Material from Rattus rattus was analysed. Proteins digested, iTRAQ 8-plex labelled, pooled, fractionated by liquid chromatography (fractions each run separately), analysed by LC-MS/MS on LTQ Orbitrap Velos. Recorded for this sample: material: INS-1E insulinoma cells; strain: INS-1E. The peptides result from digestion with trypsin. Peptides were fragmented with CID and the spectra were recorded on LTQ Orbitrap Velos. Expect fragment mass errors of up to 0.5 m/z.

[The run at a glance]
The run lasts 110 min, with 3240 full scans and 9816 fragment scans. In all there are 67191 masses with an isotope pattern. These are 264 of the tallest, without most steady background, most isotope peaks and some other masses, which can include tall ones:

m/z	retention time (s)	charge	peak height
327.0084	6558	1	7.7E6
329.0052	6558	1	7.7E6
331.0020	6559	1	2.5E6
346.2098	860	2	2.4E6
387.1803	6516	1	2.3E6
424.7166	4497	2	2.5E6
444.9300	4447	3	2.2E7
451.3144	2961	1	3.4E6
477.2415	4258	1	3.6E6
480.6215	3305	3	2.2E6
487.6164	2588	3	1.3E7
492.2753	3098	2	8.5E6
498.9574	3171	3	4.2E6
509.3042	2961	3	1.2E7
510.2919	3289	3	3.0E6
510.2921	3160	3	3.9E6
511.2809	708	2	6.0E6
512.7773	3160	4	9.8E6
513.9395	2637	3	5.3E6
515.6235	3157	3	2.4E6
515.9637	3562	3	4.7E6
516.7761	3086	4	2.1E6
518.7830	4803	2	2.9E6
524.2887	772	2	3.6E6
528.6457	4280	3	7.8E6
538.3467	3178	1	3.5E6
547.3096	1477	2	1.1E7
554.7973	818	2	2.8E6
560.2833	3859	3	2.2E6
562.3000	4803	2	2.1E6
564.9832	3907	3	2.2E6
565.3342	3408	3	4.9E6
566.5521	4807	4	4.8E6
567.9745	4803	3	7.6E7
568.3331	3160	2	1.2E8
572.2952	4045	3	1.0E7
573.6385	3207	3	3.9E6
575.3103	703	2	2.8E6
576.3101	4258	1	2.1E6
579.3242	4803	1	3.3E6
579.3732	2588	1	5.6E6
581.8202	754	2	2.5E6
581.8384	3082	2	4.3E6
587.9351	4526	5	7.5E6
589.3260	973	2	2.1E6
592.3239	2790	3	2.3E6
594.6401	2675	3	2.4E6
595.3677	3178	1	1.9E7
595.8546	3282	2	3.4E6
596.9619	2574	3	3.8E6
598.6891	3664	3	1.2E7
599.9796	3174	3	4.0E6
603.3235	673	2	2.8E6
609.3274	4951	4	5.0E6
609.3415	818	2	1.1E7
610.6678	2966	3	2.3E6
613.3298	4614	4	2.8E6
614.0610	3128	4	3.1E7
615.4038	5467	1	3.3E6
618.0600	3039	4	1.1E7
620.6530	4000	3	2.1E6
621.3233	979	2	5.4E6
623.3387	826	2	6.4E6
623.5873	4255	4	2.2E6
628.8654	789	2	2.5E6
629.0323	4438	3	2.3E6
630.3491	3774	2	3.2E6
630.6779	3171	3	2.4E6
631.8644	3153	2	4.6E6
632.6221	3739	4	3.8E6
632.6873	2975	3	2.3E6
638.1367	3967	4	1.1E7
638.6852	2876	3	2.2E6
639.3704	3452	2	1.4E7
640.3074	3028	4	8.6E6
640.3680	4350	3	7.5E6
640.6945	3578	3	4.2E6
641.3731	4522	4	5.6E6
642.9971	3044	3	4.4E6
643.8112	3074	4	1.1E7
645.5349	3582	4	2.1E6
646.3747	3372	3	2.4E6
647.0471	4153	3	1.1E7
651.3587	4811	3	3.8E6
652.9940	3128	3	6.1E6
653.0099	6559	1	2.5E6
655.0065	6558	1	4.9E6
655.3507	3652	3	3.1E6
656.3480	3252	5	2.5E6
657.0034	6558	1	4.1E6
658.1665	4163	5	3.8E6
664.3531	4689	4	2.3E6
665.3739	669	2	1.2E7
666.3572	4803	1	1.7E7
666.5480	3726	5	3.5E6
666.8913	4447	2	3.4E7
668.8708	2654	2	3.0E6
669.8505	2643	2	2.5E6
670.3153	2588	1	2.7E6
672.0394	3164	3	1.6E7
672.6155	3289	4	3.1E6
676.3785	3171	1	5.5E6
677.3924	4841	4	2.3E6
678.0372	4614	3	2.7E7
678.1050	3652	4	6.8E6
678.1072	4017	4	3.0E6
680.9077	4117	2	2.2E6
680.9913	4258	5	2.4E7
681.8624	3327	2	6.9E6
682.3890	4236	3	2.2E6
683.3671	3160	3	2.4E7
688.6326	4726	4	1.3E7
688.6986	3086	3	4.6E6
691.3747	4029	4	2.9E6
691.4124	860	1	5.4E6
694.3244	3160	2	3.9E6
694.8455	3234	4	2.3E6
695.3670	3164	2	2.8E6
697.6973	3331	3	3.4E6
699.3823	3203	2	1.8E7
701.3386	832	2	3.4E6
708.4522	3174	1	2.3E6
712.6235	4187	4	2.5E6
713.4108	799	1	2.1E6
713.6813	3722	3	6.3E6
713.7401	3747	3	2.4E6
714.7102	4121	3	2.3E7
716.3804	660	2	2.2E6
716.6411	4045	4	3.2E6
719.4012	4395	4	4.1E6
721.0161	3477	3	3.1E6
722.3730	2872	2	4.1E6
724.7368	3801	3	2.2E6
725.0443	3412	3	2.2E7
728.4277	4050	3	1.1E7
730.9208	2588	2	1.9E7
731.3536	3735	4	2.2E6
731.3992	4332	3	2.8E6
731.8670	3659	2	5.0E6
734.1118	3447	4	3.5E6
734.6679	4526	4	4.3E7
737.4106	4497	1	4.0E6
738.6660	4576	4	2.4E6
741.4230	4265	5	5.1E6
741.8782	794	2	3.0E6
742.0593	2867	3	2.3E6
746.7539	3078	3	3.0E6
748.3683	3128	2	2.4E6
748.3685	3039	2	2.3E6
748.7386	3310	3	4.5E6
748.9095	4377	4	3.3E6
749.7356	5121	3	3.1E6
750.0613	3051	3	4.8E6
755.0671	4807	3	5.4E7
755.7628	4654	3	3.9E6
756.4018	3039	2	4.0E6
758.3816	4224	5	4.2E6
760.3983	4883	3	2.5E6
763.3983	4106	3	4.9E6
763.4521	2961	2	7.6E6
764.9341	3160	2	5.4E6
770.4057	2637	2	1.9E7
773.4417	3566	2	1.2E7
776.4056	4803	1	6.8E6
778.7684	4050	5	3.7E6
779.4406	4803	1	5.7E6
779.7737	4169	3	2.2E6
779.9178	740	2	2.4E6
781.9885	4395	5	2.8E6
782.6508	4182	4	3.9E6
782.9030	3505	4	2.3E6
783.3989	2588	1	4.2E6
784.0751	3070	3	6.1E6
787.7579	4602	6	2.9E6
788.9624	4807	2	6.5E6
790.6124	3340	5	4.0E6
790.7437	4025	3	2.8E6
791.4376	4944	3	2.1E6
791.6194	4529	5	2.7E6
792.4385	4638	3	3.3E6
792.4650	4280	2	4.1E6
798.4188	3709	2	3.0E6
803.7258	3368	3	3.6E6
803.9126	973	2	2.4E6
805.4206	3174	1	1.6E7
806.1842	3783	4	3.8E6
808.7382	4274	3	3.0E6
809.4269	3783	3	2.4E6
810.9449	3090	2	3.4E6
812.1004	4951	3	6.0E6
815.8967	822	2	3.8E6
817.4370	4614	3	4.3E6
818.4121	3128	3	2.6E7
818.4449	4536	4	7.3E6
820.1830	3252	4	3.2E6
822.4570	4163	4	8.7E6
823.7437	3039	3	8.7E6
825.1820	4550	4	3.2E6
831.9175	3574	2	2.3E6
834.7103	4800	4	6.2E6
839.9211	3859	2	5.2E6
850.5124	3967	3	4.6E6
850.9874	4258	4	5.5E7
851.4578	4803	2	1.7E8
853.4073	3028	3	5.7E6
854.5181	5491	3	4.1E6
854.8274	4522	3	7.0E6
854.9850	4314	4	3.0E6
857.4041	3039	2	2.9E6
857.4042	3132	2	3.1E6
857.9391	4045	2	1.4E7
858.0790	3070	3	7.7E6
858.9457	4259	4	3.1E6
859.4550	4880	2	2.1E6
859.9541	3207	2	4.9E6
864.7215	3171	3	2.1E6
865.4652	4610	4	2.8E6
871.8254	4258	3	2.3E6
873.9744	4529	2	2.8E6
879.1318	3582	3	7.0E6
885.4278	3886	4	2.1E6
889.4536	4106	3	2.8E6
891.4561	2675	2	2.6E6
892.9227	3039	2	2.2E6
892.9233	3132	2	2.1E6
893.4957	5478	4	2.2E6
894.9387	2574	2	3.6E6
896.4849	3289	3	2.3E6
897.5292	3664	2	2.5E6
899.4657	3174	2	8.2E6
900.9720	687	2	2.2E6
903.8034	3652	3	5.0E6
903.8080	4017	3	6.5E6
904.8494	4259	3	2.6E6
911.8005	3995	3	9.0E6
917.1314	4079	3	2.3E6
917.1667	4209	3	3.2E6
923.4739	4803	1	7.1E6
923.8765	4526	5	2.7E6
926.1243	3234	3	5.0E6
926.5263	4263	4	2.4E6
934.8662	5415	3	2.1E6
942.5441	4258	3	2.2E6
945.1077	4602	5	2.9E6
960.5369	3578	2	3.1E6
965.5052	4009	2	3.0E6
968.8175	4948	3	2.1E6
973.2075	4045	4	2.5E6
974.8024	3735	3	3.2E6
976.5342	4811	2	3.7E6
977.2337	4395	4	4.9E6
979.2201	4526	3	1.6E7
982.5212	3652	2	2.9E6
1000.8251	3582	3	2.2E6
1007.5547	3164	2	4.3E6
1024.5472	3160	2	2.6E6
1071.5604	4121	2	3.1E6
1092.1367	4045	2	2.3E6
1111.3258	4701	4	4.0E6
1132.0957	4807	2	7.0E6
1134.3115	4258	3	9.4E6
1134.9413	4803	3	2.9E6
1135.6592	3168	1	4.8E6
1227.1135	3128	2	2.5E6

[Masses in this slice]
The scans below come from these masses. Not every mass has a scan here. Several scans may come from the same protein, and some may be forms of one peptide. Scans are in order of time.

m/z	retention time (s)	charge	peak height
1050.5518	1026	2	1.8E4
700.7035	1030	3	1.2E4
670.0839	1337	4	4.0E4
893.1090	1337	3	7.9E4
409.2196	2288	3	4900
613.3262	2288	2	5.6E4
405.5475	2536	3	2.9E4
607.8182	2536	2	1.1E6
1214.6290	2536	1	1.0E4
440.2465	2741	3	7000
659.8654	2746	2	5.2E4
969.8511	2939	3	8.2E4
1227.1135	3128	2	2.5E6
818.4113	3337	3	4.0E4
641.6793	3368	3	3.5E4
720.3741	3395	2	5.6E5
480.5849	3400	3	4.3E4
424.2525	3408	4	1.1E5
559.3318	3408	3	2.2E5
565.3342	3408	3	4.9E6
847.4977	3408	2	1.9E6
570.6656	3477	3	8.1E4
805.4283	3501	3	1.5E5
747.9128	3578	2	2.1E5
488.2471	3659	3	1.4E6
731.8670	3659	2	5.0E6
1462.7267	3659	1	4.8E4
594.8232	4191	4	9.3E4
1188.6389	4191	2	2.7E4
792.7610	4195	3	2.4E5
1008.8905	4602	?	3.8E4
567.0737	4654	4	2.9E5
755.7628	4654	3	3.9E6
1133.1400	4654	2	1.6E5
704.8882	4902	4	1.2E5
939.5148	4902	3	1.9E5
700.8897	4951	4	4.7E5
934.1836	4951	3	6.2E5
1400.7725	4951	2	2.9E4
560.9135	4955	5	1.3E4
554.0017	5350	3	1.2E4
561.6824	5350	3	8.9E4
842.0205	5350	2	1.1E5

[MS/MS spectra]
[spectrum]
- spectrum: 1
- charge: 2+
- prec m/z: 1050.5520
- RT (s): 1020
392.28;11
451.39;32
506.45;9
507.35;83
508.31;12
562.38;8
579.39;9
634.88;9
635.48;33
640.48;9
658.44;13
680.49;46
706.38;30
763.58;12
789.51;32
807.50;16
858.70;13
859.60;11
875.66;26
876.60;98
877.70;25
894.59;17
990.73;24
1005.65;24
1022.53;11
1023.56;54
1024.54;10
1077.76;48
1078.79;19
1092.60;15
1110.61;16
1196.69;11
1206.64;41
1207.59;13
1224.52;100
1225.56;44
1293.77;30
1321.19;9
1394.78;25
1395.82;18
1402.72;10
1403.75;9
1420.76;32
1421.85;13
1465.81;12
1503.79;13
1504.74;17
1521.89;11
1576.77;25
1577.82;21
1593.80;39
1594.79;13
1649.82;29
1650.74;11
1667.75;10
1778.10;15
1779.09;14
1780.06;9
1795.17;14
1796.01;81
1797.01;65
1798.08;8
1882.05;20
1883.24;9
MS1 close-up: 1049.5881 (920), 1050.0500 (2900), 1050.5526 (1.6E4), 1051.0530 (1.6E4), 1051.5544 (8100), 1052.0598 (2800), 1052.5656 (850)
Best hit: (+304.21)-SDQATSESNPVTQK(+304.21)
Conf.: confident, 99%
Could also be: none in contention
Protein: Zinc finger ZZ-type and EF-hand domain containing 1 (Zzef1, D3ZG78, Rattus norvegicus)
Explained peaks:
392.28,b1
451.39,y1
507.35,b2
508.31,b2 iso1
562.38,y2-NH3
579.39,y2
635.48,b3
680.49,y3
706.38,b4
789.51,b5-H2O
807.50,b5
876.60,y5
877.70,y5 iso1
894.59,b6
990.73,y6
1023.56,b7
1024.54,b7 iso1
1077.76,y7
1078.79,y7 iso1
1092.60,b8-H2O
1110.61,b8
1206.64,y8
1224.52,b9
1225.56,b9 iso1
1293.77,y9
1394.78,y10
1395.82,y10 iso1
1402.72,b11-H2O
1420.76,b11
1421.85,b11 iso1
1465.81,y11
1503.79,b12-H2O
1504.74,b12-NH3
1521.89,b12
1593.80,y12
1594.79,y12 iso1
1649.82,b13
1650.74,b13 iso1

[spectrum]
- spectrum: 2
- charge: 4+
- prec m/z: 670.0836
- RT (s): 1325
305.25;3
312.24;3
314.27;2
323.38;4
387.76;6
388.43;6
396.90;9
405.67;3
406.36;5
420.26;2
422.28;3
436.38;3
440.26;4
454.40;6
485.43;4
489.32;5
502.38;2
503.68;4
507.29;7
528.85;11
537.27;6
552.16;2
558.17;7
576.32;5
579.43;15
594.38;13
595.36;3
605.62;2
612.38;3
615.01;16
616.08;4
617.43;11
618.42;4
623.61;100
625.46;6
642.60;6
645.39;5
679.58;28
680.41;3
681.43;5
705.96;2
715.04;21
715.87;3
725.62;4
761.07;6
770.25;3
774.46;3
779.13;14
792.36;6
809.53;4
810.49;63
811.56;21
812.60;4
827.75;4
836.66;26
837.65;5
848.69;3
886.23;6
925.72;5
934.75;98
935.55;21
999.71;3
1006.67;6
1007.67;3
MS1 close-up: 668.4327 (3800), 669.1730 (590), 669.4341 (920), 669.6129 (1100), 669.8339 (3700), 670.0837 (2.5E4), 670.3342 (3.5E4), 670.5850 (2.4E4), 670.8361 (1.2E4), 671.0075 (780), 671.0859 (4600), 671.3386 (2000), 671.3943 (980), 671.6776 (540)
Best hit: (+304.21)-TTSSEPVDQAEATSK(+304.21)DC(+57.02)SR
Conf.: confident, 99%
Could also be: none in contention
Protein: Pre-mRNA-splicing regulator WTAP (Wtap, A0A8I5XW36, Rattus norvegicus)
Explained peaks:
406.36,b1
422.28,y3
489.32,b2-H2O
507.29,b2
528.85,y6++
537.27,y4
579.43,y7++
594.38,b3
595.36,b3 iso1
615.01,y8++
623.61,y14+++
679.58,y9++
681.43,b4
715.04,y10++
779.13,y11++
810.49,b5
836.66,y12++
934.75,y14++
1006.67,b7
1007.67,b7 iso1

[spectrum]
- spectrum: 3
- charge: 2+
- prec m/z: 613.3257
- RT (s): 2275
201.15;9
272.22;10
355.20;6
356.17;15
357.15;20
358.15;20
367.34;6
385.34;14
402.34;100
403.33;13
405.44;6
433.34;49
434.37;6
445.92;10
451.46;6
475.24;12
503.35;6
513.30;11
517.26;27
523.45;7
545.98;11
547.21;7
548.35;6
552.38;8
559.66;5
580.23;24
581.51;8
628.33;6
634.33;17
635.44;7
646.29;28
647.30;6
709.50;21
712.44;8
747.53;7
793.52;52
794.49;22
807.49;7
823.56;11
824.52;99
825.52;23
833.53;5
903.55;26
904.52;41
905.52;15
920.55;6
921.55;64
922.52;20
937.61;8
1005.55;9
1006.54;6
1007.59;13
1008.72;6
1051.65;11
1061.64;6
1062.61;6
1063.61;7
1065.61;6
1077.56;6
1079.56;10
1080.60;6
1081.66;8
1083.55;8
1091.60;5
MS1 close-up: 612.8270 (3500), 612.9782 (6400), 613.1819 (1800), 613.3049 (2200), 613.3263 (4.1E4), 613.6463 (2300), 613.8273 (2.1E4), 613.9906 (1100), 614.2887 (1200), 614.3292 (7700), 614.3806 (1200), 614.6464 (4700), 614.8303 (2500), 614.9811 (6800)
Best hit: (+304.21)-QFEDLNR
Conf.: confident, 99%
Could also be: none in contention
Protein: Guanine nucleotide-binding protein G(z) subunit alpha (Gnaz, P19627, Rattus norvegicus) (or a close relative)
Explained peaks:
272.22,y2-NH3
385.34,y3-NH3
402.34,y3
403.33,y3 iso1
405.44,a1
433.34,b1
434.37,b1 iso1
517.26,y4
552.38,a2
580.23,b2
628.33,y5-H2O
646.29,y5
647.30,y5 iso1
709.50,b3
793.52,y6
794.49,y6 iso1
807.49,b4-NH3
824.52,b4
825.52,b4 iso1
920.55,b5-NH3
937.61,b5
1051.65,b6

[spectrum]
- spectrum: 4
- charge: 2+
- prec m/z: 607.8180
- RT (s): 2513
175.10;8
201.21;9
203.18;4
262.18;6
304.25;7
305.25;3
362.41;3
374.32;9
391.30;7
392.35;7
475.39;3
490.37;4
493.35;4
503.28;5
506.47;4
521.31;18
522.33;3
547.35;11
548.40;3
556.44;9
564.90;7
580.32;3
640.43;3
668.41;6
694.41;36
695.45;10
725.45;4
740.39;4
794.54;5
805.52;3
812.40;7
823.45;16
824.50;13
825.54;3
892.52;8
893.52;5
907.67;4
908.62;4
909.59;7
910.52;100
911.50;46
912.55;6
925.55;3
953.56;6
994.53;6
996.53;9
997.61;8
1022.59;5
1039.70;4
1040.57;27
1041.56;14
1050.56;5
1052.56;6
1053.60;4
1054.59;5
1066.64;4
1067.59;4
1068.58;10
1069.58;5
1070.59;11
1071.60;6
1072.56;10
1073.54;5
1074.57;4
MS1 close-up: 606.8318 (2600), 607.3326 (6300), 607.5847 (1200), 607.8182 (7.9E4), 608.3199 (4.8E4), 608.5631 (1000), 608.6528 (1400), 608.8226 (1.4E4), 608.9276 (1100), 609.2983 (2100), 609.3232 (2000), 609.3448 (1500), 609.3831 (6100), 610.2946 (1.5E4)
Best hit: (+304.21)-SEFGSLDR
Conf.: confident, 99%
Could also be: none in contention
Protein: MIA SH3 domain ER export factor 3 (Mia3, A0ABK0LMS4, Rattus norvegicus)
Explained peaks:
175.10,y1
392.35,b1
490.37,y4
493.35,a2
503.28,b2-H2O
521.31,b2
522.33,b2 iso1
547.35,y5
548.40,y5 iso1
640.43,a3
668.41,b3
694.41,y6
695.45,y6 iso1
725.45,b4
794.54,b5-H2O
805.52,y7-H2O
812.40,b5
823.45,y7
925.55,b6
1022.59,b7-H2O
1040.57,b7
1041.56,b7 iso1

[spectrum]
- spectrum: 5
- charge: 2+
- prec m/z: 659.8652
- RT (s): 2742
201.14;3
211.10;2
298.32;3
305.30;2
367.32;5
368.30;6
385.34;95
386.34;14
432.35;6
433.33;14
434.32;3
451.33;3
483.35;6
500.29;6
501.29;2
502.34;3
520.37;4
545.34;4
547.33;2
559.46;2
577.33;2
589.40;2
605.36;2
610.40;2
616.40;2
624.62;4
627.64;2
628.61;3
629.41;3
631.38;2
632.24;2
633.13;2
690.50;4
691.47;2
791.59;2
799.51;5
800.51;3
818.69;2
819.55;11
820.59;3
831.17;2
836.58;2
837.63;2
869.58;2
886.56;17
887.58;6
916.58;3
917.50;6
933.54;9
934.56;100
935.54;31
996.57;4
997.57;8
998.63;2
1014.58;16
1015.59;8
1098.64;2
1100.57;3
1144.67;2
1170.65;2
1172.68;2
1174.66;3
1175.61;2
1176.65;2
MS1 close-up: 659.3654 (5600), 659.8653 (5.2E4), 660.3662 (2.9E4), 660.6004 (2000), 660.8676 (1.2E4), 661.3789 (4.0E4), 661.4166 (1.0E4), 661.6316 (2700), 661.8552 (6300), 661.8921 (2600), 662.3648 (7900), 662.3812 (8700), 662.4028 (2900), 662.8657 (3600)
Best hit: (+304.21)-QSGLEDPLR
Conf.: confident, 99%
Could also be: none in contention
Protein: DNA excision repair protein ERCC-8 (Ercc8, A6I5J9, Rattus norvegicus)
Explained peaks:
367.32,y3-H2O
368.30,y3-NH3
385.34,y3
386.34,y3 iso1
433.33,b1
434.32,b1 iso1
483.35,y4-NH3
500.29,y4
501.29,y4 iso1
502.34,b2-H2O
520.37,b2
559.46,b3-H2O
629.41,y5
690.50,b4
691.47,b4 iso1
791.59,a5
799.51,y7
800.51,y7 iso1
819.55,b5
820.59,b5 iso1
886.56,y8
887.58,y8 iso1
916.58,b6-H2O
917.50,b6-NH3
934.56,b6
935.54,b6 iso1
1014.58,b7-NH3
1015.59,b7-NH3 iso1
1144.67,b8

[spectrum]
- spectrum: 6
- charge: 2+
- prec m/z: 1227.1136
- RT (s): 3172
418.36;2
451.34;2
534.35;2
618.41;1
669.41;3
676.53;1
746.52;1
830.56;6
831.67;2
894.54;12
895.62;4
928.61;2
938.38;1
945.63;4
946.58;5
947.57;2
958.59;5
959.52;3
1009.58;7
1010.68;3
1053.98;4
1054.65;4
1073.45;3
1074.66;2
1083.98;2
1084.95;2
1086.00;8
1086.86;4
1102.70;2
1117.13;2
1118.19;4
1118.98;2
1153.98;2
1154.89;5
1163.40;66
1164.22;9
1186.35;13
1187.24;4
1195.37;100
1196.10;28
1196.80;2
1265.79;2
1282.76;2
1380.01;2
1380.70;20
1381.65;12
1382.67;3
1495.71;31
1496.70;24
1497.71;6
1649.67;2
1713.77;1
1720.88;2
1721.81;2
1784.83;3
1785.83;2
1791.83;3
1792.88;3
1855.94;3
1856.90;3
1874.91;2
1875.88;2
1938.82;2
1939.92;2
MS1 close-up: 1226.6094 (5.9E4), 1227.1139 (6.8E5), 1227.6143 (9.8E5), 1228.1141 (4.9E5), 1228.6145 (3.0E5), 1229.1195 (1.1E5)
Best hit: (+304.21)-LAEQAERYDDM(+15.99)AAAM(+15.99)K(+304.21)
Conf.: leaning, 80%
Could also be: (+304.21)-LAEQAERYDDMASAM(+15.99)K(+304.21) (doubtful, 20%)
Another sequence also explains some of the peaks.
Protein: 14-3-3 protein beta/alpha (Ywhab, P35213, Rattus norvegicus) (or a close relative), if the peptide is right
Explained peaks (top candidate):
451.34,y1
669.41,y3
946.58,b6
947.57,b6 iso1
958.59,y6
959.52,y6 iso1
1009.58,y15-H2O++
1073.45,y7
1265.79,b8
1380.70,b9
1381.65,b9 iso1
1495.71,b10
1496.70,b10 iso1
1713.77,b12
1784.83,b13
1785.83,b13 iso1
1855.94,b14
1856.90,b14 iso1

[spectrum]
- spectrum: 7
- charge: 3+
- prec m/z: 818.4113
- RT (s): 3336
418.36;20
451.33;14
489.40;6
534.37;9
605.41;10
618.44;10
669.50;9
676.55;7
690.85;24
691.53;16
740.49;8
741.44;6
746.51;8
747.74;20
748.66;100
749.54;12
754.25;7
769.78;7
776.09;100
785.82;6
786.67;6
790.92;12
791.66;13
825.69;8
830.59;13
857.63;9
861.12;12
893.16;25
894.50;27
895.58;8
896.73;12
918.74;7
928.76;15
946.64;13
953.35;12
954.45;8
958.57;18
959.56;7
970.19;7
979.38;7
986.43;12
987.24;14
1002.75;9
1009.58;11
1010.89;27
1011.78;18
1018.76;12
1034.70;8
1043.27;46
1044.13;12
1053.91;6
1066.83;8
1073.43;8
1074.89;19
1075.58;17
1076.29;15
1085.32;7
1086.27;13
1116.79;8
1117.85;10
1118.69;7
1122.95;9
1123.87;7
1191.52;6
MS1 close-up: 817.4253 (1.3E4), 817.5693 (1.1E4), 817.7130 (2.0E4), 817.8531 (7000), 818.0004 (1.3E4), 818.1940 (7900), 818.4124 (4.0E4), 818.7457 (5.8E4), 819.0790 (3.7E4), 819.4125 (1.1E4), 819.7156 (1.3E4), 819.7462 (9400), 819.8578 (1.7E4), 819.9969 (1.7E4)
Best hit: (+304.21)-LAEQAERYDDM(+15.99)ASAMK(+304.21)
Conf.: leaning, 75%
Could also be: none in contention
Protein: 14-3-3 protein eta (Ywhah, P68511, Rattus norvegicus), if the peptide is right
Explained peaks:
418.36,b1
451.33,y1
489.40,b2
618.44,b3
676.55,y9++
690.85,b9++
740.49,y4
746.51,b4
748.66,b10++
857.63,b12++
946.64,b6
958.57,y6
959.56,y6 iso1
1018.76,y15++
1073.43,y7

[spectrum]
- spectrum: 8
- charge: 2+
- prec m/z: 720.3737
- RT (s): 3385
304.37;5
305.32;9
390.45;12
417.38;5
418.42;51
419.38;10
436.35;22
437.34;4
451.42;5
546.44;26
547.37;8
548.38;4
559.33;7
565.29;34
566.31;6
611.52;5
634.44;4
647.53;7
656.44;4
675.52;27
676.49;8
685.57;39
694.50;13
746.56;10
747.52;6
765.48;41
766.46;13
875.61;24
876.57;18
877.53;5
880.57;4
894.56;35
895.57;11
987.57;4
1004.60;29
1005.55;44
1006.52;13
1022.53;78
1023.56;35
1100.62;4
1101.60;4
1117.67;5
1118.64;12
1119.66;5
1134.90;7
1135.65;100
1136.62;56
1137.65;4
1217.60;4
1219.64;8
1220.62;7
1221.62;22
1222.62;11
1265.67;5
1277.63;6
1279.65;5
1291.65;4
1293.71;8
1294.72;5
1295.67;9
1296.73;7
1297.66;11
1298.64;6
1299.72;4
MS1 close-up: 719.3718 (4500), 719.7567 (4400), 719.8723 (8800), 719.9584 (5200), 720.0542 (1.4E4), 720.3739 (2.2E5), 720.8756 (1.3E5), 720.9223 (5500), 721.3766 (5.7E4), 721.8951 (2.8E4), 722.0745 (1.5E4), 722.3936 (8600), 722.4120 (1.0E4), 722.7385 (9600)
Best hit: (+304.21)-IQEAEENFR
Conf.: confident, 99%
Could also be: none in contention
Protein: Similar to RIKEN cDNA 4922503N01 (Predicted), isoform CRA_a (Ttc39a, A6JYY5, Rattus norvegicus)
Explained peaks:
304.37,y2-H2O
305.32,y2-NH3
390.45,a1
418.42,b1
419.38,b1 iso1
436.35,y3
437.34,y3 iso1
546.44,b2
565.29,y4
566.31,y4 iso1
647.53,a3
675.52,b3
676.49,b3 iso1
694.50,y5
746.56,b4
765.48,y6
766.46,y6 iso1
875.61,b5
894.56,y7
895.57,y7 iso1
987.57,b6-NH3
1004.60,b6
1005.55,y8-NH3
1006.52,y8-NH3 iso1
1022.53,y8
1023.56,y8 iso1
1100.62,b7-H2O
1101.60,b7-NH3
1118.64,b7
1119.66,b7 iso1
1265.67,b8

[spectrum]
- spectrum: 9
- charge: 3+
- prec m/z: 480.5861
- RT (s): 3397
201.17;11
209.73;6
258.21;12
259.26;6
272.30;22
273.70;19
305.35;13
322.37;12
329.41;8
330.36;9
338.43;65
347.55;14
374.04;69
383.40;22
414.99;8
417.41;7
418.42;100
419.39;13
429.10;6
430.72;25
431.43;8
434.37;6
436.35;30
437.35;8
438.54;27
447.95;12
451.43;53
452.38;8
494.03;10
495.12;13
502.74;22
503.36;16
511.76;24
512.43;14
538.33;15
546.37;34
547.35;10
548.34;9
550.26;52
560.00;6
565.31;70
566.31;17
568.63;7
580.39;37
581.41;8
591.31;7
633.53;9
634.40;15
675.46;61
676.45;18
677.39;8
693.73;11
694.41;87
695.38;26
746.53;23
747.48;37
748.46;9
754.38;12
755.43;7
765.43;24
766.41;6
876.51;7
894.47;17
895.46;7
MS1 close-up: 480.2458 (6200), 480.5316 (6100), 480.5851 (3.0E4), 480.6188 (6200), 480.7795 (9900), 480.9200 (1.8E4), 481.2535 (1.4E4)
Same neutral mass as scan 8, in a different charge state and at about the same time. Recurring here: that scan's b2, b3, b4, y3, y4, y5, y6 and y7.
Best hit: (+304.21)-IQEAEENFR
Conf.: confident, 99%
Could also be: none in contention
Protein: Similar to RIKEN cDNA 4922503N01 (Predicted), isoform CRA_a (Ttc39a, A6JYY5, Rattus norvegicus)
Explained peaks:
322.37,y2
374.04,b4++
383.40,y6++
418.42,b1
419.39,b1 iso1
436.35,y3
437.35,y3 iso1
438.54,b5++
447.95,y7++
494.03,b6-H2O++
502.74,b6++ or y8-H2O++
511.76,y8++
546.37,b2
547.35,b2 iso1
560.00,b7++
565.31,y4
566.31,y4 iso1
633.53,b8++
675.46,b3
676.45,b3 iso1
694.41,y5
695.38,y5 iso1
746.53,b4
765.43,y6
766.41,y6 iso1
876.51,y7-H2O
894.47,y7
895.46,y7 iso1

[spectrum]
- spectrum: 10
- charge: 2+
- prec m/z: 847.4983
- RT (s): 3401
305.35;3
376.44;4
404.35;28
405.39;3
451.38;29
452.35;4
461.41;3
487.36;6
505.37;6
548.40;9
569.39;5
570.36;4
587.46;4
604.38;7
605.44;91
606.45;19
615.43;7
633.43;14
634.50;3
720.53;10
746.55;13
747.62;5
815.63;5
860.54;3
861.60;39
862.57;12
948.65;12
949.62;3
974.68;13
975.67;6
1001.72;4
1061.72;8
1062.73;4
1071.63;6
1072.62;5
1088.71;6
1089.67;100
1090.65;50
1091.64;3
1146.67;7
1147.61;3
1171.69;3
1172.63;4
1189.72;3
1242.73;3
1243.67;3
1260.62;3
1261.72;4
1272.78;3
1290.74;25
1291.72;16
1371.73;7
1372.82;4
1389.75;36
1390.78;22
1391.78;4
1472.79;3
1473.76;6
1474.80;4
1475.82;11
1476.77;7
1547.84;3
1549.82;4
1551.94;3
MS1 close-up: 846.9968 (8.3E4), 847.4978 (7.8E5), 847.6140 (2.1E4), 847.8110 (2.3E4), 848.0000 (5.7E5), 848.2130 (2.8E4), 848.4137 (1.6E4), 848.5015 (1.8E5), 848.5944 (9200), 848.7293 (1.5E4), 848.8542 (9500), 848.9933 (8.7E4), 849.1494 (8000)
Best hit: (+304.21)-VTQLDLDGPK(+304.21)
Conf.: confident, 99%
Could also be: none in contention
Protein: 28 kDa heat- and acid-stable phosphoprotein (Pdap1, Q62785, Rattus norvegicus)
Explained peaks:
376.44,a1
404.35,b1
405.39,b1 iso1
451.38,y1
452.35,y1 iso1
487.36,b2-H2O
505.37,b2
548.40,y2
587.46,y3-H2O
605.44,y3 or a3
615.43,b3-H2O
633.43,b3
634.50,b3 iso1
720.53,y4
746.55,b4
747.62,b4 iso1
815.63,y5-H2O
861.60,b5
862.57,b5 iso1
948.65,y6
949.62,y6 iso1
974.68,b6
975.67,b6 iso1
1061.72,y7
1062.73,y7 iso1
1071.63,b7-H2O
1089.67,b7
1090.65,b7 iso1
1146.67,b8
1147.61,b8 iso1
1171.69,y8-H2O
1172.63,y8-NH3
1189.72,y8
1272.78,y9-H2O
1290.74,y9
1291.72,y9 iso1

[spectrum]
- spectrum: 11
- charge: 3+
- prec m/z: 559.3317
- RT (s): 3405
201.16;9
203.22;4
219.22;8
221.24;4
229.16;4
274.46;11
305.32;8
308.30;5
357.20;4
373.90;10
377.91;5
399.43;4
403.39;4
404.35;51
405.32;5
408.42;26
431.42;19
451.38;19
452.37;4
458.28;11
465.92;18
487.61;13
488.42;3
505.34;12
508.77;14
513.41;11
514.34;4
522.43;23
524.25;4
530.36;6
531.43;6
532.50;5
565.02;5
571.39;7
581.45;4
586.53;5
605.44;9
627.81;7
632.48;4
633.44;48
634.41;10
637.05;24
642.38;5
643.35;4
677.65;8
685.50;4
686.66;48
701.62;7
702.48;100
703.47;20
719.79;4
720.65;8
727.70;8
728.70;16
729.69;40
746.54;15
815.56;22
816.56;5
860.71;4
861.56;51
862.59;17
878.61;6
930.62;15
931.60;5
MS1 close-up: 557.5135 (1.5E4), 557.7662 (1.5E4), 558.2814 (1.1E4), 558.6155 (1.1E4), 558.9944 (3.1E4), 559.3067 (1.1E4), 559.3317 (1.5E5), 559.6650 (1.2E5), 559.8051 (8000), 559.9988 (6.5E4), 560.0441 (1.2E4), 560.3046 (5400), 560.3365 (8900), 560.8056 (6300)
Compared with scan 10, this peptide measures about 18.01 Da lighter. Shared peaks include scan 10's b1, b2, b3, b4, b5 and y1. Shifted by that mass: that scan's y4 to 702.48, y6 to 930.62.
Best hit: (+304.21)-VTQLDLD(-18.01)GPK(+304.21)
Conf.: fairly confident, 90%
Could also be: none in contention
Protein: 28 kDa heat- and acid-stable phosphoprotein (Pdap1, Q62785, Rattus norvegicus)
Explained peaks:
373.90,b4++
404.35,b1
405.32,b1 iso1
408.42,y5++
431.42,b5++
451.38,y1
452.37,y1 iso1
465.92,y6++
505.34,b2
513.41,y7-H2O++
522.43,y7++
565.02,b8++
586.53,y8++
605.44,y3
633.44,b3
634.41,b3 iso1
637.05,y9++
702.48,y4
703.47,y4 iso1
746.54,b4
815.56,y5
816.56,y5 iso1
861.56,b5
862.59,b5 iso1
930.62,y6
931.60,y6 iso1

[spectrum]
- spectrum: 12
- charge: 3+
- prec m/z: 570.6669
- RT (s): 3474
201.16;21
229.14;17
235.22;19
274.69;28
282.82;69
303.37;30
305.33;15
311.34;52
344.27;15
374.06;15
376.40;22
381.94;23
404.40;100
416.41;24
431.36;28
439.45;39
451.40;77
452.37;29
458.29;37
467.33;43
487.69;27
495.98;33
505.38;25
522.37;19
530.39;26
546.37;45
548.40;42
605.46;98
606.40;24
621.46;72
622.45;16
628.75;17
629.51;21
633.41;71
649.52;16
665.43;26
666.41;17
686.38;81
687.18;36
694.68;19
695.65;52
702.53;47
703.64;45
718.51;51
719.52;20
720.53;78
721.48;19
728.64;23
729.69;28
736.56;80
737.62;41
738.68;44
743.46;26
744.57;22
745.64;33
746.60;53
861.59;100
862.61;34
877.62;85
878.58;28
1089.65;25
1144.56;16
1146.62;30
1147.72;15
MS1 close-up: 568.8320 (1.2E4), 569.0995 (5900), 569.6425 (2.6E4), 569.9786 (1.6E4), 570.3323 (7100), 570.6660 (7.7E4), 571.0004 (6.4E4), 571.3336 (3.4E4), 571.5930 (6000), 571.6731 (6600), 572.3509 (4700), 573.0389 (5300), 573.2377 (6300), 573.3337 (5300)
Against scan 10, this peptide measures about 16.00 Da heavier. Shared peaks include that scan's b1, b2, b3, b4, b5, b7, b8 and y1. Moved by the same mass: scan 10's y4 to 736.56.
Best hit: (+304.21)-VTQLDLDGP(+15.99)K(+304.21)
Conf.: tentative, 50%
Could also be: none in contention
Protein: 28 kDa heat- and acid-stable phosphoprotein (Pdap1, Q62785, Rattus norvegicus), if the peptide is right
Explained peaks:
282.82,y2++
311.34,y3++
376.40,a1
404.40,b1
416.41,y5-H2O++
431.36,b5++
451.40,y1
452.37,y1 iso1
505.38,b2
530.39,y7-H2O++
605.46,a3
621.46,y3
622.45,y3 iso1
633.41,b3
728.64,b4-H2O
736.56,y4
737.62,y4 iso1
746.60,b4
861.59,b5
862.61,b5 iso1
1089.65,b7
1146.62,b8
1147.72,b8 iso1

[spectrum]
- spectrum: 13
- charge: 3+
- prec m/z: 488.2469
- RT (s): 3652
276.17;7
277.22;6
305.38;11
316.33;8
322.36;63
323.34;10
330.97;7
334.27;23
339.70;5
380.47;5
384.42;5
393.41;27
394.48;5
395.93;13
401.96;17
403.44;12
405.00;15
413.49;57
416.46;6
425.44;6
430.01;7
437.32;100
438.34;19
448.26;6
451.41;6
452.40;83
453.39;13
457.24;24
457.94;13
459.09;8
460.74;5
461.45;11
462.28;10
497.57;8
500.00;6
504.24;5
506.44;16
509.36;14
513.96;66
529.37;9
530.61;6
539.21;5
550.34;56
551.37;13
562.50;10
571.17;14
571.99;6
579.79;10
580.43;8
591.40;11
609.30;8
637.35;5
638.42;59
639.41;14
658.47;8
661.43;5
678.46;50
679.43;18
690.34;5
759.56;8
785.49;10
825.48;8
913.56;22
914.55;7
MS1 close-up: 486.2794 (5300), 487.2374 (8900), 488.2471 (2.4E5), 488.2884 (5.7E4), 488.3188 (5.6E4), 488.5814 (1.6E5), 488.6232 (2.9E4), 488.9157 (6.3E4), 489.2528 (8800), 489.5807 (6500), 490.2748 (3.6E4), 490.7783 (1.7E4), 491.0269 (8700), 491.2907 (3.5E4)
Best hit: (+304.21)-FGEM(+15.99)QLDFR
Conf.: confident, 99%
Could also be: none in contention
Protein: dolichyl-diphosphooligosaccharide--protein glycotransferase (Stt3b, A0ABK0L9F4, Rattus norvegicus)
Explained peaks:
322.36,y2
339.70,y5++
393.41,b4++
413.49,y6++
437.32,y3
438.34,y3 iso1
452.40,b1
453.39,b1 iso1
457.24,b5++
506.44,y8++
509.36,b2
513.96,b6++
550.34,y4
551.37,y4 iso1
562.50,b7-H2O++
638.42,b3
639.41,b3 iso1
661.43,y5-NH3
678.46,y5
679.43,y5 iso1
785.49,b4
825.48,y6
913.56,b5
914.55,b5 iso1

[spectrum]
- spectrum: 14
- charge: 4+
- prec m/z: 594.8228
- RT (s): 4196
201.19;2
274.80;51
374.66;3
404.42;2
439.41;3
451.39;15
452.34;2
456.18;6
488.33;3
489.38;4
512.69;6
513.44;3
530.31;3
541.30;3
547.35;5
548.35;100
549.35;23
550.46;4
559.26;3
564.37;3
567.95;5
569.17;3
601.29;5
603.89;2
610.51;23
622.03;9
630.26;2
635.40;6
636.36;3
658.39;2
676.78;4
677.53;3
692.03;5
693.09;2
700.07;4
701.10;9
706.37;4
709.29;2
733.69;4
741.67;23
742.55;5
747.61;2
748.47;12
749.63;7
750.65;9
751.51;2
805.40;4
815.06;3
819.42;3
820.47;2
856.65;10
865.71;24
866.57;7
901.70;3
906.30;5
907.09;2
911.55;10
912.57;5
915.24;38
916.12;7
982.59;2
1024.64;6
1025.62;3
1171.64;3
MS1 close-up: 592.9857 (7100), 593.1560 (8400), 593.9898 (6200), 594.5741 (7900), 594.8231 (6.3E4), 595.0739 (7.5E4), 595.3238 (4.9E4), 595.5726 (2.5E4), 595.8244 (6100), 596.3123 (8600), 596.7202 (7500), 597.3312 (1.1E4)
Best hit: (+304.21)-VC(+57.02)ALYIM(+15.99)AGTVDDVPK(+304.21)
Conf.: confident, 99%
Could also be: none in contention
Protein: Malectin (Mlec, Q5FVQ4, Rattus norvegicus)
Explained peaks:
274.80,y2++
404.42,b1
451.39,y1
452.34,y1 iso1
548.35,y2
549.35,y2 iso1
564.37,b2
567.95,y8++
622.03,b8++
635.40,b3
636.36,b3 iso1
701.10,b10++
733.69,y11++
741.67,b11-H2O++
748.47,b4
749.63,b4 iso1
750.65,b11++
815.06,y12++
856.65,b13-H2O++
865.71,b13++
911.55,b5
912.57,b5 iso1
915.24,b14++
1024.64,b6
1025.62,b6 iso1
1171.64,b7

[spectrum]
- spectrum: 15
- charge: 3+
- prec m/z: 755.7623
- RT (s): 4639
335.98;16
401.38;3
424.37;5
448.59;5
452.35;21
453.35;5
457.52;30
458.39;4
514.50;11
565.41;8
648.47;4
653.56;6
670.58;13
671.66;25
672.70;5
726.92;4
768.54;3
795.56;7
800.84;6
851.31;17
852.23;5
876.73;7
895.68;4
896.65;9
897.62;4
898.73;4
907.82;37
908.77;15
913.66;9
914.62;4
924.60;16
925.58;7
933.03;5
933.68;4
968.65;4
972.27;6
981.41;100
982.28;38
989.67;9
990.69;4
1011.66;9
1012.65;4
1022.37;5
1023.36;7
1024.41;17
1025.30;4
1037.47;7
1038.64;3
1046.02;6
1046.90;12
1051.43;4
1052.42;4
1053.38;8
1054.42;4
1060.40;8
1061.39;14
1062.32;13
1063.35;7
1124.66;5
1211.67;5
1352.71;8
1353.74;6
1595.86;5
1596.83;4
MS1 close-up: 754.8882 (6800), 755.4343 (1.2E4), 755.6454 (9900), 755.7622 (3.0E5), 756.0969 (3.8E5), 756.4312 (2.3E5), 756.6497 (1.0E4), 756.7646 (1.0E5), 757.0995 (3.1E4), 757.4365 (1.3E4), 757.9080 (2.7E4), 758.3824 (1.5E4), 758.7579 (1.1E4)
Best hit: (+304.21)-FLTEELSLDQDRIIIR
Conf.: confident, 99%
Could also be: none in contention
Protein: D-dopachrome decarboxylase (Ddt, P80254, Rattus norvegicus)
Explained peaks:
335.98,y5++
401.38,y3
424.37,a1
452.35,b1
453.35,b1 iso1
457.52,y7++
514.50,y4
565.41,b2
648.47,b3-H2O
653.56,y5-NH3
670.58,y5
671.66,y11++
768.54,y6-NH3
795.56,b4
851.31,y14++
876.73,b12++
895.68,y7-H2O
896.65,y7-NH3
897.62,y7-NH3 iso1
898.73,y15-H2O++
907.82,y15++
913.66,y7
914.62,y7 iso1
924.60,b5
925.58,b5 iso1
933.03,b13++
989.67,b14++
1011.66,y8-NH3
1012.65,y8-NH3 iso1
1124.66,b7
1352.71,b9
1353.74,b9 iso1
1595.86,b11
1596.83,b11 iso1

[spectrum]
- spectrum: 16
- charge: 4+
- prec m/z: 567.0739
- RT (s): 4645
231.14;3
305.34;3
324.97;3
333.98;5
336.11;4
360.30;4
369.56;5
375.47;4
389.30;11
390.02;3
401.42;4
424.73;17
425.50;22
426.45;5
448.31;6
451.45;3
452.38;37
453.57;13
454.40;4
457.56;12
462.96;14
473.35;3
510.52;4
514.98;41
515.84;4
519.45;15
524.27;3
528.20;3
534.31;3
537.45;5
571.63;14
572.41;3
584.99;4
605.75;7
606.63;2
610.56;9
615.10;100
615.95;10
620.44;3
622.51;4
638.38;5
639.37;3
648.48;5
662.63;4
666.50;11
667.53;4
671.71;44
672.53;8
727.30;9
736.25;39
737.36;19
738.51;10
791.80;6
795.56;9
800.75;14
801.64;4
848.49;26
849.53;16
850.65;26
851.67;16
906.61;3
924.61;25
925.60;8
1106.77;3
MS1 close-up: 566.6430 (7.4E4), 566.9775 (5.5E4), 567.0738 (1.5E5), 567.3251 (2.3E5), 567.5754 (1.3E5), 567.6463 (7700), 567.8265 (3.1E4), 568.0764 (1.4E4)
The same neutral mass as scan 15, at another charge and at about the same time. Shared peaks include scan 15's b1, b4, b5, y3, y7++ and y11++.
Best hit: (+304.21)-FLTEELSLDQDRIIIR
Conf.: confident, 99%
Could also be: none in contention
Protein: D-dopachrome decarboxylase (Ddt, P80254, Rattus norvegicus)
Explained peaks:
401.42,y3
452.38,b1
453.57,b1 iso1
457.56,y7++
462.96,b5++
514.98,y8++
519.45,b6++
537.45,a2
571.63,y9++
610.56,b8-H2O++
615.10,y10++
648.48,b3-H2O
666.50,b3
667.53,b3 iso1
671.71,y11++
736.25,y12++
795.56,b4
800.75,y13++
906.61,b5-H2O
924.61,b5
925.60,b5 iso1
1106.77,b7-H2O

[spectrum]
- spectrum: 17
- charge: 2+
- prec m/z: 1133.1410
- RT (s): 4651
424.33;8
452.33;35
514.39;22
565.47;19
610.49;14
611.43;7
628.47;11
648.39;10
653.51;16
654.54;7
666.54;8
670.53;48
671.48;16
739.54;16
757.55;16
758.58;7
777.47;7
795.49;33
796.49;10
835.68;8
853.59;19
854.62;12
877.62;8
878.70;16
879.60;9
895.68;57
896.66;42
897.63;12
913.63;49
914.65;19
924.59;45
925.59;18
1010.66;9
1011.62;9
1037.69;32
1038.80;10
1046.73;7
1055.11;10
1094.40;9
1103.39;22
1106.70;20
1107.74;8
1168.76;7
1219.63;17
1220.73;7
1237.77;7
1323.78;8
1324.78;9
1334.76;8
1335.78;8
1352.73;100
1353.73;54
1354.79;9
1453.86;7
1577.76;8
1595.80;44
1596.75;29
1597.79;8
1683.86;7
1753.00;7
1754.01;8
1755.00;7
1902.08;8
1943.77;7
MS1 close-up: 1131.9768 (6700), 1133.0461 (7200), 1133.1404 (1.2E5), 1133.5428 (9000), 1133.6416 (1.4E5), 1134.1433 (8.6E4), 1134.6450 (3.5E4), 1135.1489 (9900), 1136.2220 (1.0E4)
The same neutral mass as scan 16, at another charge and at about the same time. Shared peaks include scan 16's b1, b3, b4 and b5.
Best hit: (+304.21)-FLTEELSLDQDRIIIR
Conf.: confident, 99%
Could also be: none in contention
Protein: D-dopachrome decarboxylase (Ddt, P80254, Rattus norvegicus)
Explained peaks:
424.33,a1
452.33,b1
514.39,y4
565.47,b2
648.39,b3-H2O
653.51,y5-NH3
654.54,y5-NH3 iso1
666.54,b3
670.53,y5
777.47,b4-H2O
795.49,b4
796.49,b4 iso1
913.63,y7
914.65,y7 iso1
924.59,b5
925.59,b5 iso1
1010.66,y8-H2O
1037.69,b6
1038.80,b6 iso1
1106.70,b7-H2O
1107.74,b7-H2O iso1
1237.77,b8
1323.78,y11-H2O
1324.78,y11-NH3 or a9
1334.76,b9-H2O
1352.73,b9
1353.73,b9 iso1
1453.86,y12-NH3
1577.76,b11-H2O
1595.80,b11
1596.75,b11 iso1
1683.86,y14-NH3

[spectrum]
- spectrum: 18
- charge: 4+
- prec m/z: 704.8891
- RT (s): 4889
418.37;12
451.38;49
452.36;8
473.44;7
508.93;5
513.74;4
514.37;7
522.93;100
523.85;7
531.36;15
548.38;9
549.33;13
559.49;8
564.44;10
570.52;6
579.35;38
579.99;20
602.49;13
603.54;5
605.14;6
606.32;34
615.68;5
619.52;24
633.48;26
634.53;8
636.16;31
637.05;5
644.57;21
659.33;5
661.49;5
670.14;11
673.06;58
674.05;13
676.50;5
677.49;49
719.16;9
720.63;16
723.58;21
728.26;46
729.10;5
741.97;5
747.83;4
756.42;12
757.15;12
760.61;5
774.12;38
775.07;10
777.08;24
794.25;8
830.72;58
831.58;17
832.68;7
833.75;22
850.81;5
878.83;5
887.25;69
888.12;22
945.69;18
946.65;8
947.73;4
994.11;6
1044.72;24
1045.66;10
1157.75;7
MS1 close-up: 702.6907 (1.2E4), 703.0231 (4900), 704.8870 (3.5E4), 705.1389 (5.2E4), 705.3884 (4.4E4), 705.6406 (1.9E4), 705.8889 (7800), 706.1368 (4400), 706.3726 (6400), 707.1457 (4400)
Best hit: (+304.21)-ILATGANVILTTGGIDDM(+31.99)C(+57.02)LK(+304.21)
Conf.: fairly confident, 85%
Could also be: none in contention
Protein: T-complex protein 1 subunit alpha (Tcp1, P28480, Rattus norvegicus)
Explained peaks:
418.37,b1
451.38,y1
452.36,y1 iso1
531.36,b2
559.49,y6++
564.44,y2
602.49,b3
603.54,b3 iso1
636.16,b10++
644.57,y8++
673.06,y9++
677.49,b11-H2O++
723.58,y10++
728.26,b12-H2O++
760.61,b5
774.12,y11++
794.25,b14++
830.72,y12++
850.81,b15++
887.25,y13++
945.69,b7
946.65,b7 iso1
1044.72,b8
1045.66,b8 iso1
1157.75,b9

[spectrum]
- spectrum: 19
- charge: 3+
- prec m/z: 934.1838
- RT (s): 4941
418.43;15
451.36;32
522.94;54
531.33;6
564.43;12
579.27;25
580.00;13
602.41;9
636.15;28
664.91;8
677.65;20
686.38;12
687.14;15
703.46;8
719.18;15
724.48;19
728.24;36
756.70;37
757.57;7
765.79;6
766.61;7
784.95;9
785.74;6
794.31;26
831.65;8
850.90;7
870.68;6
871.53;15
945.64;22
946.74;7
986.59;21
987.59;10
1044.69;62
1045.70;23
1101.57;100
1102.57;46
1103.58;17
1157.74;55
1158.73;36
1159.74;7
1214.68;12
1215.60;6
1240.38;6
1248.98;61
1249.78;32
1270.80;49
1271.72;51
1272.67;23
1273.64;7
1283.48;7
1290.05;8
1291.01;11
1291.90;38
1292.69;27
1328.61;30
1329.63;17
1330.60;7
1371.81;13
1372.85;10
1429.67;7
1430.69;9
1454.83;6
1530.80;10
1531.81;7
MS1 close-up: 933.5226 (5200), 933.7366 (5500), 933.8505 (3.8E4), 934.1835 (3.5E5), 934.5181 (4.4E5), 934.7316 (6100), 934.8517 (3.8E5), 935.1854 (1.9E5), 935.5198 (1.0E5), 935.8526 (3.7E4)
Relative to scan 18, this peptide measures about 16.00 Da lighter. Shared peaks include scan 18's b3, b7, b8, b9, b10++, b14++, y1 and y2. Moved by the same mass, divided by the ion's charge: that scan's y9++ to 664.91.
Best hit: (+304.21)-ILATGANVILTTGGIDDM(+15.99)C(+57.02)LK(+304.21)
Conf.: confident, 99%
Could also be: none in contention
Protein: T-complex protein 1 subunit alpha (Tcp1, P28480, Rattus norvegicus)
Explained peaks:
418.43,b1
451.36,y1
522.94,b8++
531.33,b2
564.43,y2
602.41,b3
636.15,b10++
664.91,y9++
677.65,b11-H2O++
686.38,b11++
703.46,b4
724.48,y3
728.24,b12-H2O++
756.70,b13-H2O++
784.95,b14-H2O++
794.31,b14++
831.65,b6
871.53,y4
945.64,b7
946.74,b7 iso1
986.59,y5
987.59,y5 iso1
1044.69,b8
1045.70,b8 iso1
1101.57,y6
1102.57,y6 iso1
1157.74,b9
1158.73,b9 iso1
1214.68,y7
1215.60,y7 iso1
1270.80,b10
1271.72,y8
1272.67,y8 iso1
1328.61,y9
1329.63,y9 iso1
1371.81,b11
1372.85,b11 iso1
1429.67,y10
1530.80,y11
1531.81,y11 iso1

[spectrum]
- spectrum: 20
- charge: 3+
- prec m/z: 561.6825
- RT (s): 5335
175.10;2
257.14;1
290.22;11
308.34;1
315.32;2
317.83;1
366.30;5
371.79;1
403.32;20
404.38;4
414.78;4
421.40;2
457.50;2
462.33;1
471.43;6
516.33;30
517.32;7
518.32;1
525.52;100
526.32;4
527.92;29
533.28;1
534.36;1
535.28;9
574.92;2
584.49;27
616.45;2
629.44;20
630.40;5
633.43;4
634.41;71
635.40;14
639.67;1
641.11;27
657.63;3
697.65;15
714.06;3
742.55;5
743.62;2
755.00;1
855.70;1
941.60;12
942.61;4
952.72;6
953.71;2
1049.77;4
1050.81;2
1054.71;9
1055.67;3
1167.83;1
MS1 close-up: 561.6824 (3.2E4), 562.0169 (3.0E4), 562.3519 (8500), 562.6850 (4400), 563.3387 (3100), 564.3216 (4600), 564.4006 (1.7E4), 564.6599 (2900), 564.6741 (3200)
Best hit: (+304.21)-TEVPPLLLILDR
Conf.: confident, 99%
Could also be: none in contention
Protein: Vacuolar protein sorting-associated protein 45 (Vps45, O08700, Rattus norvegicus)
Explained peaks:
175.10,y1
290.22,y2
366.30,b4++
403.32,y3
404.38,y3 iso1
414.78,b5++
471.43,b6++
516.33,y4
525.52,y9++
527.92,b7++
535.28,b2
584.49,b8++
629.44,y5
630.40,y5 iso1
634.41,b3
635.40,b3 iso1
641.11,b9++
697.65,b10++
742.55,y6
743.62,y6 iso1
855.70,y7
941.60,b6
942.61,b6 iso1
952.72,y8
953.71,y8 iso1
1049.77,y9
1050.81,y9 iso1
1054.71,b7
1055.67,b7 iso1
1167.83,b8

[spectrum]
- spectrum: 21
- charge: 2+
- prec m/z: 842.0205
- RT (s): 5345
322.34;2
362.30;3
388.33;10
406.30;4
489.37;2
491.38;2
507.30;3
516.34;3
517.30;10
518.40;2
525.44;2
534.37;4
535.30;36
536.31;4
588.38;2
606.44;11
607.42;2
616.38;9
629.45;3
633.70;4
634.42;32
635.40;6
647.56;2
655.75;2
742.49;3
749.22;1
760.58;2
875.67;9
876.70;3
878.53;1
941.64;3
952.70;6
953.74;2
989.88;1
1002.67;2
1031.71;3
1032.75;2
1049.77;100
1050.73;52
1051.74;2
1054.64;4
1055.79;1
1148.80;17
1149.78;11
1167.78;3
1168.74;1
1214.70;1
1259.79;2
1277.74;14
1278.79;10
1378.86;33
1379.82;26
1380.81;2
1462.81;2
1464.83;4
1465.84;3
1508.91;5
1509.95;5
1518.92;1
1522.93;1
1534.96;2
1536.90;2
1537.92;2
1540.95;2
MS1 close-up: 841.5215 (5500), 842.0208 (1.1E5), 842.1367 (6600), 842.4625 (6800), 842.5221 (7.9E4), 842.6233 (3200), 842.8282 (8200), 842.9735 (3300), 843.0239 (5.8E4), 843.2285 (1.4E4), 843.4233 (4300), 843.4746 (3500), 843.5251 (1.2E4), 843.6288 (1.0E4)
Same neutral mass as scan 20, in a different charge state and at about the same time. Shared peaks include that scan's b6, b7, b8, y4, y5, y6, y8 and y9.
Best hit: (+304.21)-TEVPPLLLILDR
Conf.: confident, 99%
Could also be: none in contention
Protein: Vacuolar protein sorting-associated protein 45 (Vps45, O08700, Rattus norvegicus)
Explained peaks:
406.30,b1
507.30,a2
516.34,y4
517.30,b2-H2O
518.40,b2-H2O iso1
535.30,b2
536.31,b2 iso1
606.44,a3
616.38,b3-H2O
629.45,y5
634.42,b3
635.40,b3 iso1
742.49,y6
941.64,b6
952.70,y8
953.74,y8 iso1
1031.71,y9-H2O
1049.77,y9
1050.73,y9 iso1
1054.64,b7
1055.79,b7 iso1
1148.80,y10
1167.78,b8
1168.74,b8 iso1
1259.79,y11-H2O
1277.74,y11
1278.79,y11 iso1
1508.91,b11
1509.95,b11 iso1

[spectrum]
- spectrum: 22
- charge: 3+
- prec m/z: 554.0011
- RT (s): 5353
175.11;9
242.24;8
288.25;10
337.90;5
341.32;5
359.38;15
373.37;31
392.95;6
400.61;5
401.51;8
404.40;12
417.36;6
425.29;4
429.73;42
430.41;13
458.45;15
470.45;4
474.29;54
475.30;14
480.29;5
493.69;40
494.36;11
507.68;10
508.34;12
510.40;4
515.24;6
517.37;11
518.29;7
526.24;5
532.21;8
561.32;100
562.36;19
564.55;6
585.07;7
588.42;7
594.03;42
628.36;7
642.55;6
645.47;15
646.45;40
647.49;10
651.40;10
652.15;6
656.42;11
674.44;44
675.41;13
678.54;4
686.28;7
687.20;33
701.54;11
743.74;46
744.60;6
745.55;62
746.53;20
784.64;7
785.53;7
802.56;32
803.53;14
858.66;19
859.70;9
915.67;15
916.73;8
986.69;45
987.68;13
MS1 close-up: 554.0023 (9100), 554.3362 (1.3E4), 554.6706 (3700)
Best hit: (+304.21)-VLEVLQLSDALR
Conf.: confident, 99%
Could also be: none in contention
Protein: Cysteine--tRNA ligase, cytoplasmic (Cars1, A6HYC6, Rattus norvegicus)
Explained peaks:
175.11,y1
288.25,y2
337.90,y6++
341.32,y3-H2O
359.38,y3
373.37,b4++
392.95,y7-H2O++
404.40,b1
458.45,y8++
474.29,y4
475.30,y4 iso1
493.69,b6++
507.68,y9++
517.37,b2
561.32,y5
562.36,y5 iso1
585.07,b8-H2O++
594.03,b8++
642.55,b9-H2O++
646.45,b3
647.49,b3 iso1
651.40,b9++
656.42,y6-H2O
674.44,y6
675.41,y6 iso1
687.20,b10++
743.74,b11++
745.55,b4
746.53,b4 iso1
802.56,y7
803.53,y7 iso1
858.66,b5
859.70,b5 iso1
915.67,y8
916.73,y8 iso1
986.69,b6
987.68,b6 iso1

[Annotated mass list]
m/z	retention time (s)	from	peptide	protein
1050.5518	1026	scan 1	(+304.21)-SDQATSESNPVTQK(+304.21)	Zzef1
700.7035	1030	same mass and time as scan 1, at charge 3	(+304.21)-SDQATSESNPVTQK(+304.21)	Zzef1
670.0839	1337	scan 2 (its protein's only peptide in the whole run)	(+304.21)-TTSSEPVDQAEATSK(+304.21)DC(+57.02)SR	Wtap (rests on one peptide)
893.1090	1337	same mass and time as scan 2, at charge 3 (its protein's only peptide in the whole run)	(+304.21)-TTSSEPVDQAEATSK(+304.21)DC(+57.02)SR	Wtap (rests on one peptide)
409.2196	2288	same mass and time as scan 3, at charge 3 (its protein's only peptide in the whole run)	(+304.21)-QFEDLNR	Gnaz (or a close relative) (rests on one peptide)
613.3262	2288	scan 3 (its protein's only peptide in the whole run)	(+304.21)-QFEDLNR	Gnaz (or a close relative) (rests on one peptide)
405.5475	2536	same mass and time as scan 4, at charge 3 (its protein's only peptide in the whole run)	(+304.21)-SEFGSLDR	Mia3 (rests on one peptide)
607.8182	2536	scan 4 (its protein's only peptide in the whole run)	(+304.21)-SEFGSLDR	Mia3 (rests on one peptide)
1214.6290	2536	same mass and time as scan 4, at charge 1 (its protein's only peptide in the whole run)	(+304.21)-SEFGSLDR	Mia3 (rests on one peptide)
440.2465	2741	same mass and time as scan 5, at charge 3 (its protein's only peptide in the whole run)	(+304.21)-QSGLEDPLR	Ercc8 (rests on one peptide)
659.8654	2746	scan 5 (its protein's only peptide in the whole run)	(+304.21)-QSGLEDPLR	Ercc8 (rests on one peptide)
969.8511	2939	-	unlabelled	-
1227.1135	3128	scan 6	(+304.21)-LAEQAERYDDM(+15.99)AAAM(+15.99)K(+304.21) (uncertain)	Ywhab (or a close relative), if the peptide is right
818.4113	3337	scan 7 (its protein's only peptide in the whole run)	(+304.21)-LAEQAERYDDM(+15.99)ASAMK(+304.21) (uncertain)	Ywhah, if the peptide is right (rests on one peptide)
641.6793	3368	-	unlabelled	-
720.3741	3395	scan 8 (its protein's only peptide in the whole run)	(+304.21)-IQEAEENFR	Ttc39a (rests on one peptide)
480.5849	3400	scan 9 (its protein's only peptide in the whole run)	(+304.21)-IQEAEENFR	Ttc39a (rests on one peptide)
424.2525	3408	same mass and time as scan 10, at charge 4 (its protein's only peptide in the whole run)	(+304.21)-VTQLDLDGPK(+304.21)	Pdap1 (rests on one peptide)
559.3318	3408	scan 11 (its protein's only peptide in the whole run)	(+304.21)-VTQLDLD(-18.01)GPK(+304.21)	Pdap1 (rests on one peptide)
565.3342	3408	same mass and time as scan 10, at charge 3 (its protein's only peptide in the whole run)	(+304.21)-VTQLDLDGPK(+304.21)	Pdap1 (rests on one peptide)
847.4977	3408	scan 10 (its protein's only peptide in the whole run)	(+304.21)-VTQLDLDGPK(+304.21)	Pdap1 (rests on one peptide)
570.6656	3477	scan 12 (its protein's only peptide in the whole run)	(+304.21)-VTQLDLDGP(+15.99)K(+304.21) (uncertain)	Pdap1, if the peptide is right (rests on one peptide)
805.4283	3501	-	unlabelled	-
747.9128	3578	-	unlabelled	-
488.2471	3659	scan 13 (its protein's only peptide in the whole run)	(+304.21)-FGEM(+15.99)QLDFR	Stt3b (rests on one peptide)
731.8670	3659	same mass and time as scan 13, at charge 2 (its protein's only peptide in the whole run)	(+304.21)-FGEM(+15.99)QLDFR	Stt3b (rests on one peptide)
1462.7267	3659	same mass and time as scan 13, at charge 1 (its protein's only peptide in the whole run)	(+304.21)-FGEM(+15.99)QLDFR	Stt3b (rests on one peptide)
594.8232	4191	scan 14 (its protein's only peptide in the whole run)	(+304.21)-VC(+57.02)ALYIM(+15.99)AGTVDDVPK(+304.21)	Mlec (rests on one peptide)
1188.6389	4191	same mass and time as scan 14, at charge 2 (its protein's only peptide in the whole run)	(+304.21)-VC(+57.02)ALYIM(+15.99)AGTVDDVPK(+304.21)	Mlec (rests on one peptide)
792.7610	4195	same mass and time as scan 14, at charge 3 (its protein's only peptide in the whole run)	(+304.21)-VC(+57.02)ALYIM(+15.99)AGTVDDVPK(+304.21)	Mlec (rests on one peptide)
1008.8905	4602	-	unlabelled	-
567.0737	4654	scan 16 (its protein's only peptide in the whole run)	(+304.21)-FLTEELSLDQDRIIIR	Ddt (rests on one peptide)
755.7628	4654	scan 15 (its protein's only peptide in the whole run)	(+304.21)-FLTEELSLDQDRIIIR	Ddt (rests on one peptide)
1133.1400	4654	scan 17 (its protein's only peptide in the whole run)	(+304.21)-FLTEELSLDQDRIIIR	Ddt (rests on one peptide)
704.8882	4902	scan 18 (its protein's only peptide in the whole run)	(+304.21)-ILATGANVILTTGGIDDM(+31.99)C(+57.02)LK(+304.21)	Tcp1 (rests on one peptide)
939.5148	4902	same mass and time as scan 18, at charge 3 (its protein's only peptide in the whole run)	(+304.21)-ILATGANVILTTGGIDDM(+31.99)C(+57.02)LK(+304.21)	Tcp1 (rests on one peptide)
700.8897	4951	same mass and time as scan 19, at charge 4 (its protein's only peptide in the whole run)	(+304.21)-ILATGANVILTTGGIDDM(+15.99)C(+57.02)LK(+304.21)	Tcp1 (rests on one peptide)
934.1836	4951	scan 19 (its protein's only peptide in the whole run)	(+304.21)-ILATGANVILTTGGIDDM(+15.99)C(+57.02)LK(+304.21)	Tcp1 (rests on one peptide)
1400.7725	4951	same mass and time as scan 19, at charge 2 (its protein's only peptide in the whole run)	(+304.21)-ILATGANVILTTGGIDDM(+15.99)C(+57.02)LK(+304.21)	Tcp1 (rests on one peptide)
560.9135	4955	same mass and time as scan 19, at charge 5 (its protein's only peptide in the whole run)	(+304.21)-ILATGANVILTTGGIDDM(+15.99)C(+57.02)LK(+304.21)	Tcp1 (rests on one peptide)
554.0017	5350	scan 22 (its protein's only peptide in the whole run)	(+304.21)-VLEVLQLSDALR	Cars1 (rests on one peptide)
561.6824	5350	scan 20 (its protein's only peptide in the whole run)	(+304.21)-TEVPPLLLILDR	Vps45 (rests on one peptide)
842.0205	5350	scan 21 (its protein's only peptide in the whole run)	(+304.21)-TEVPPLLLILDR	Vps45 (rests on one peptide)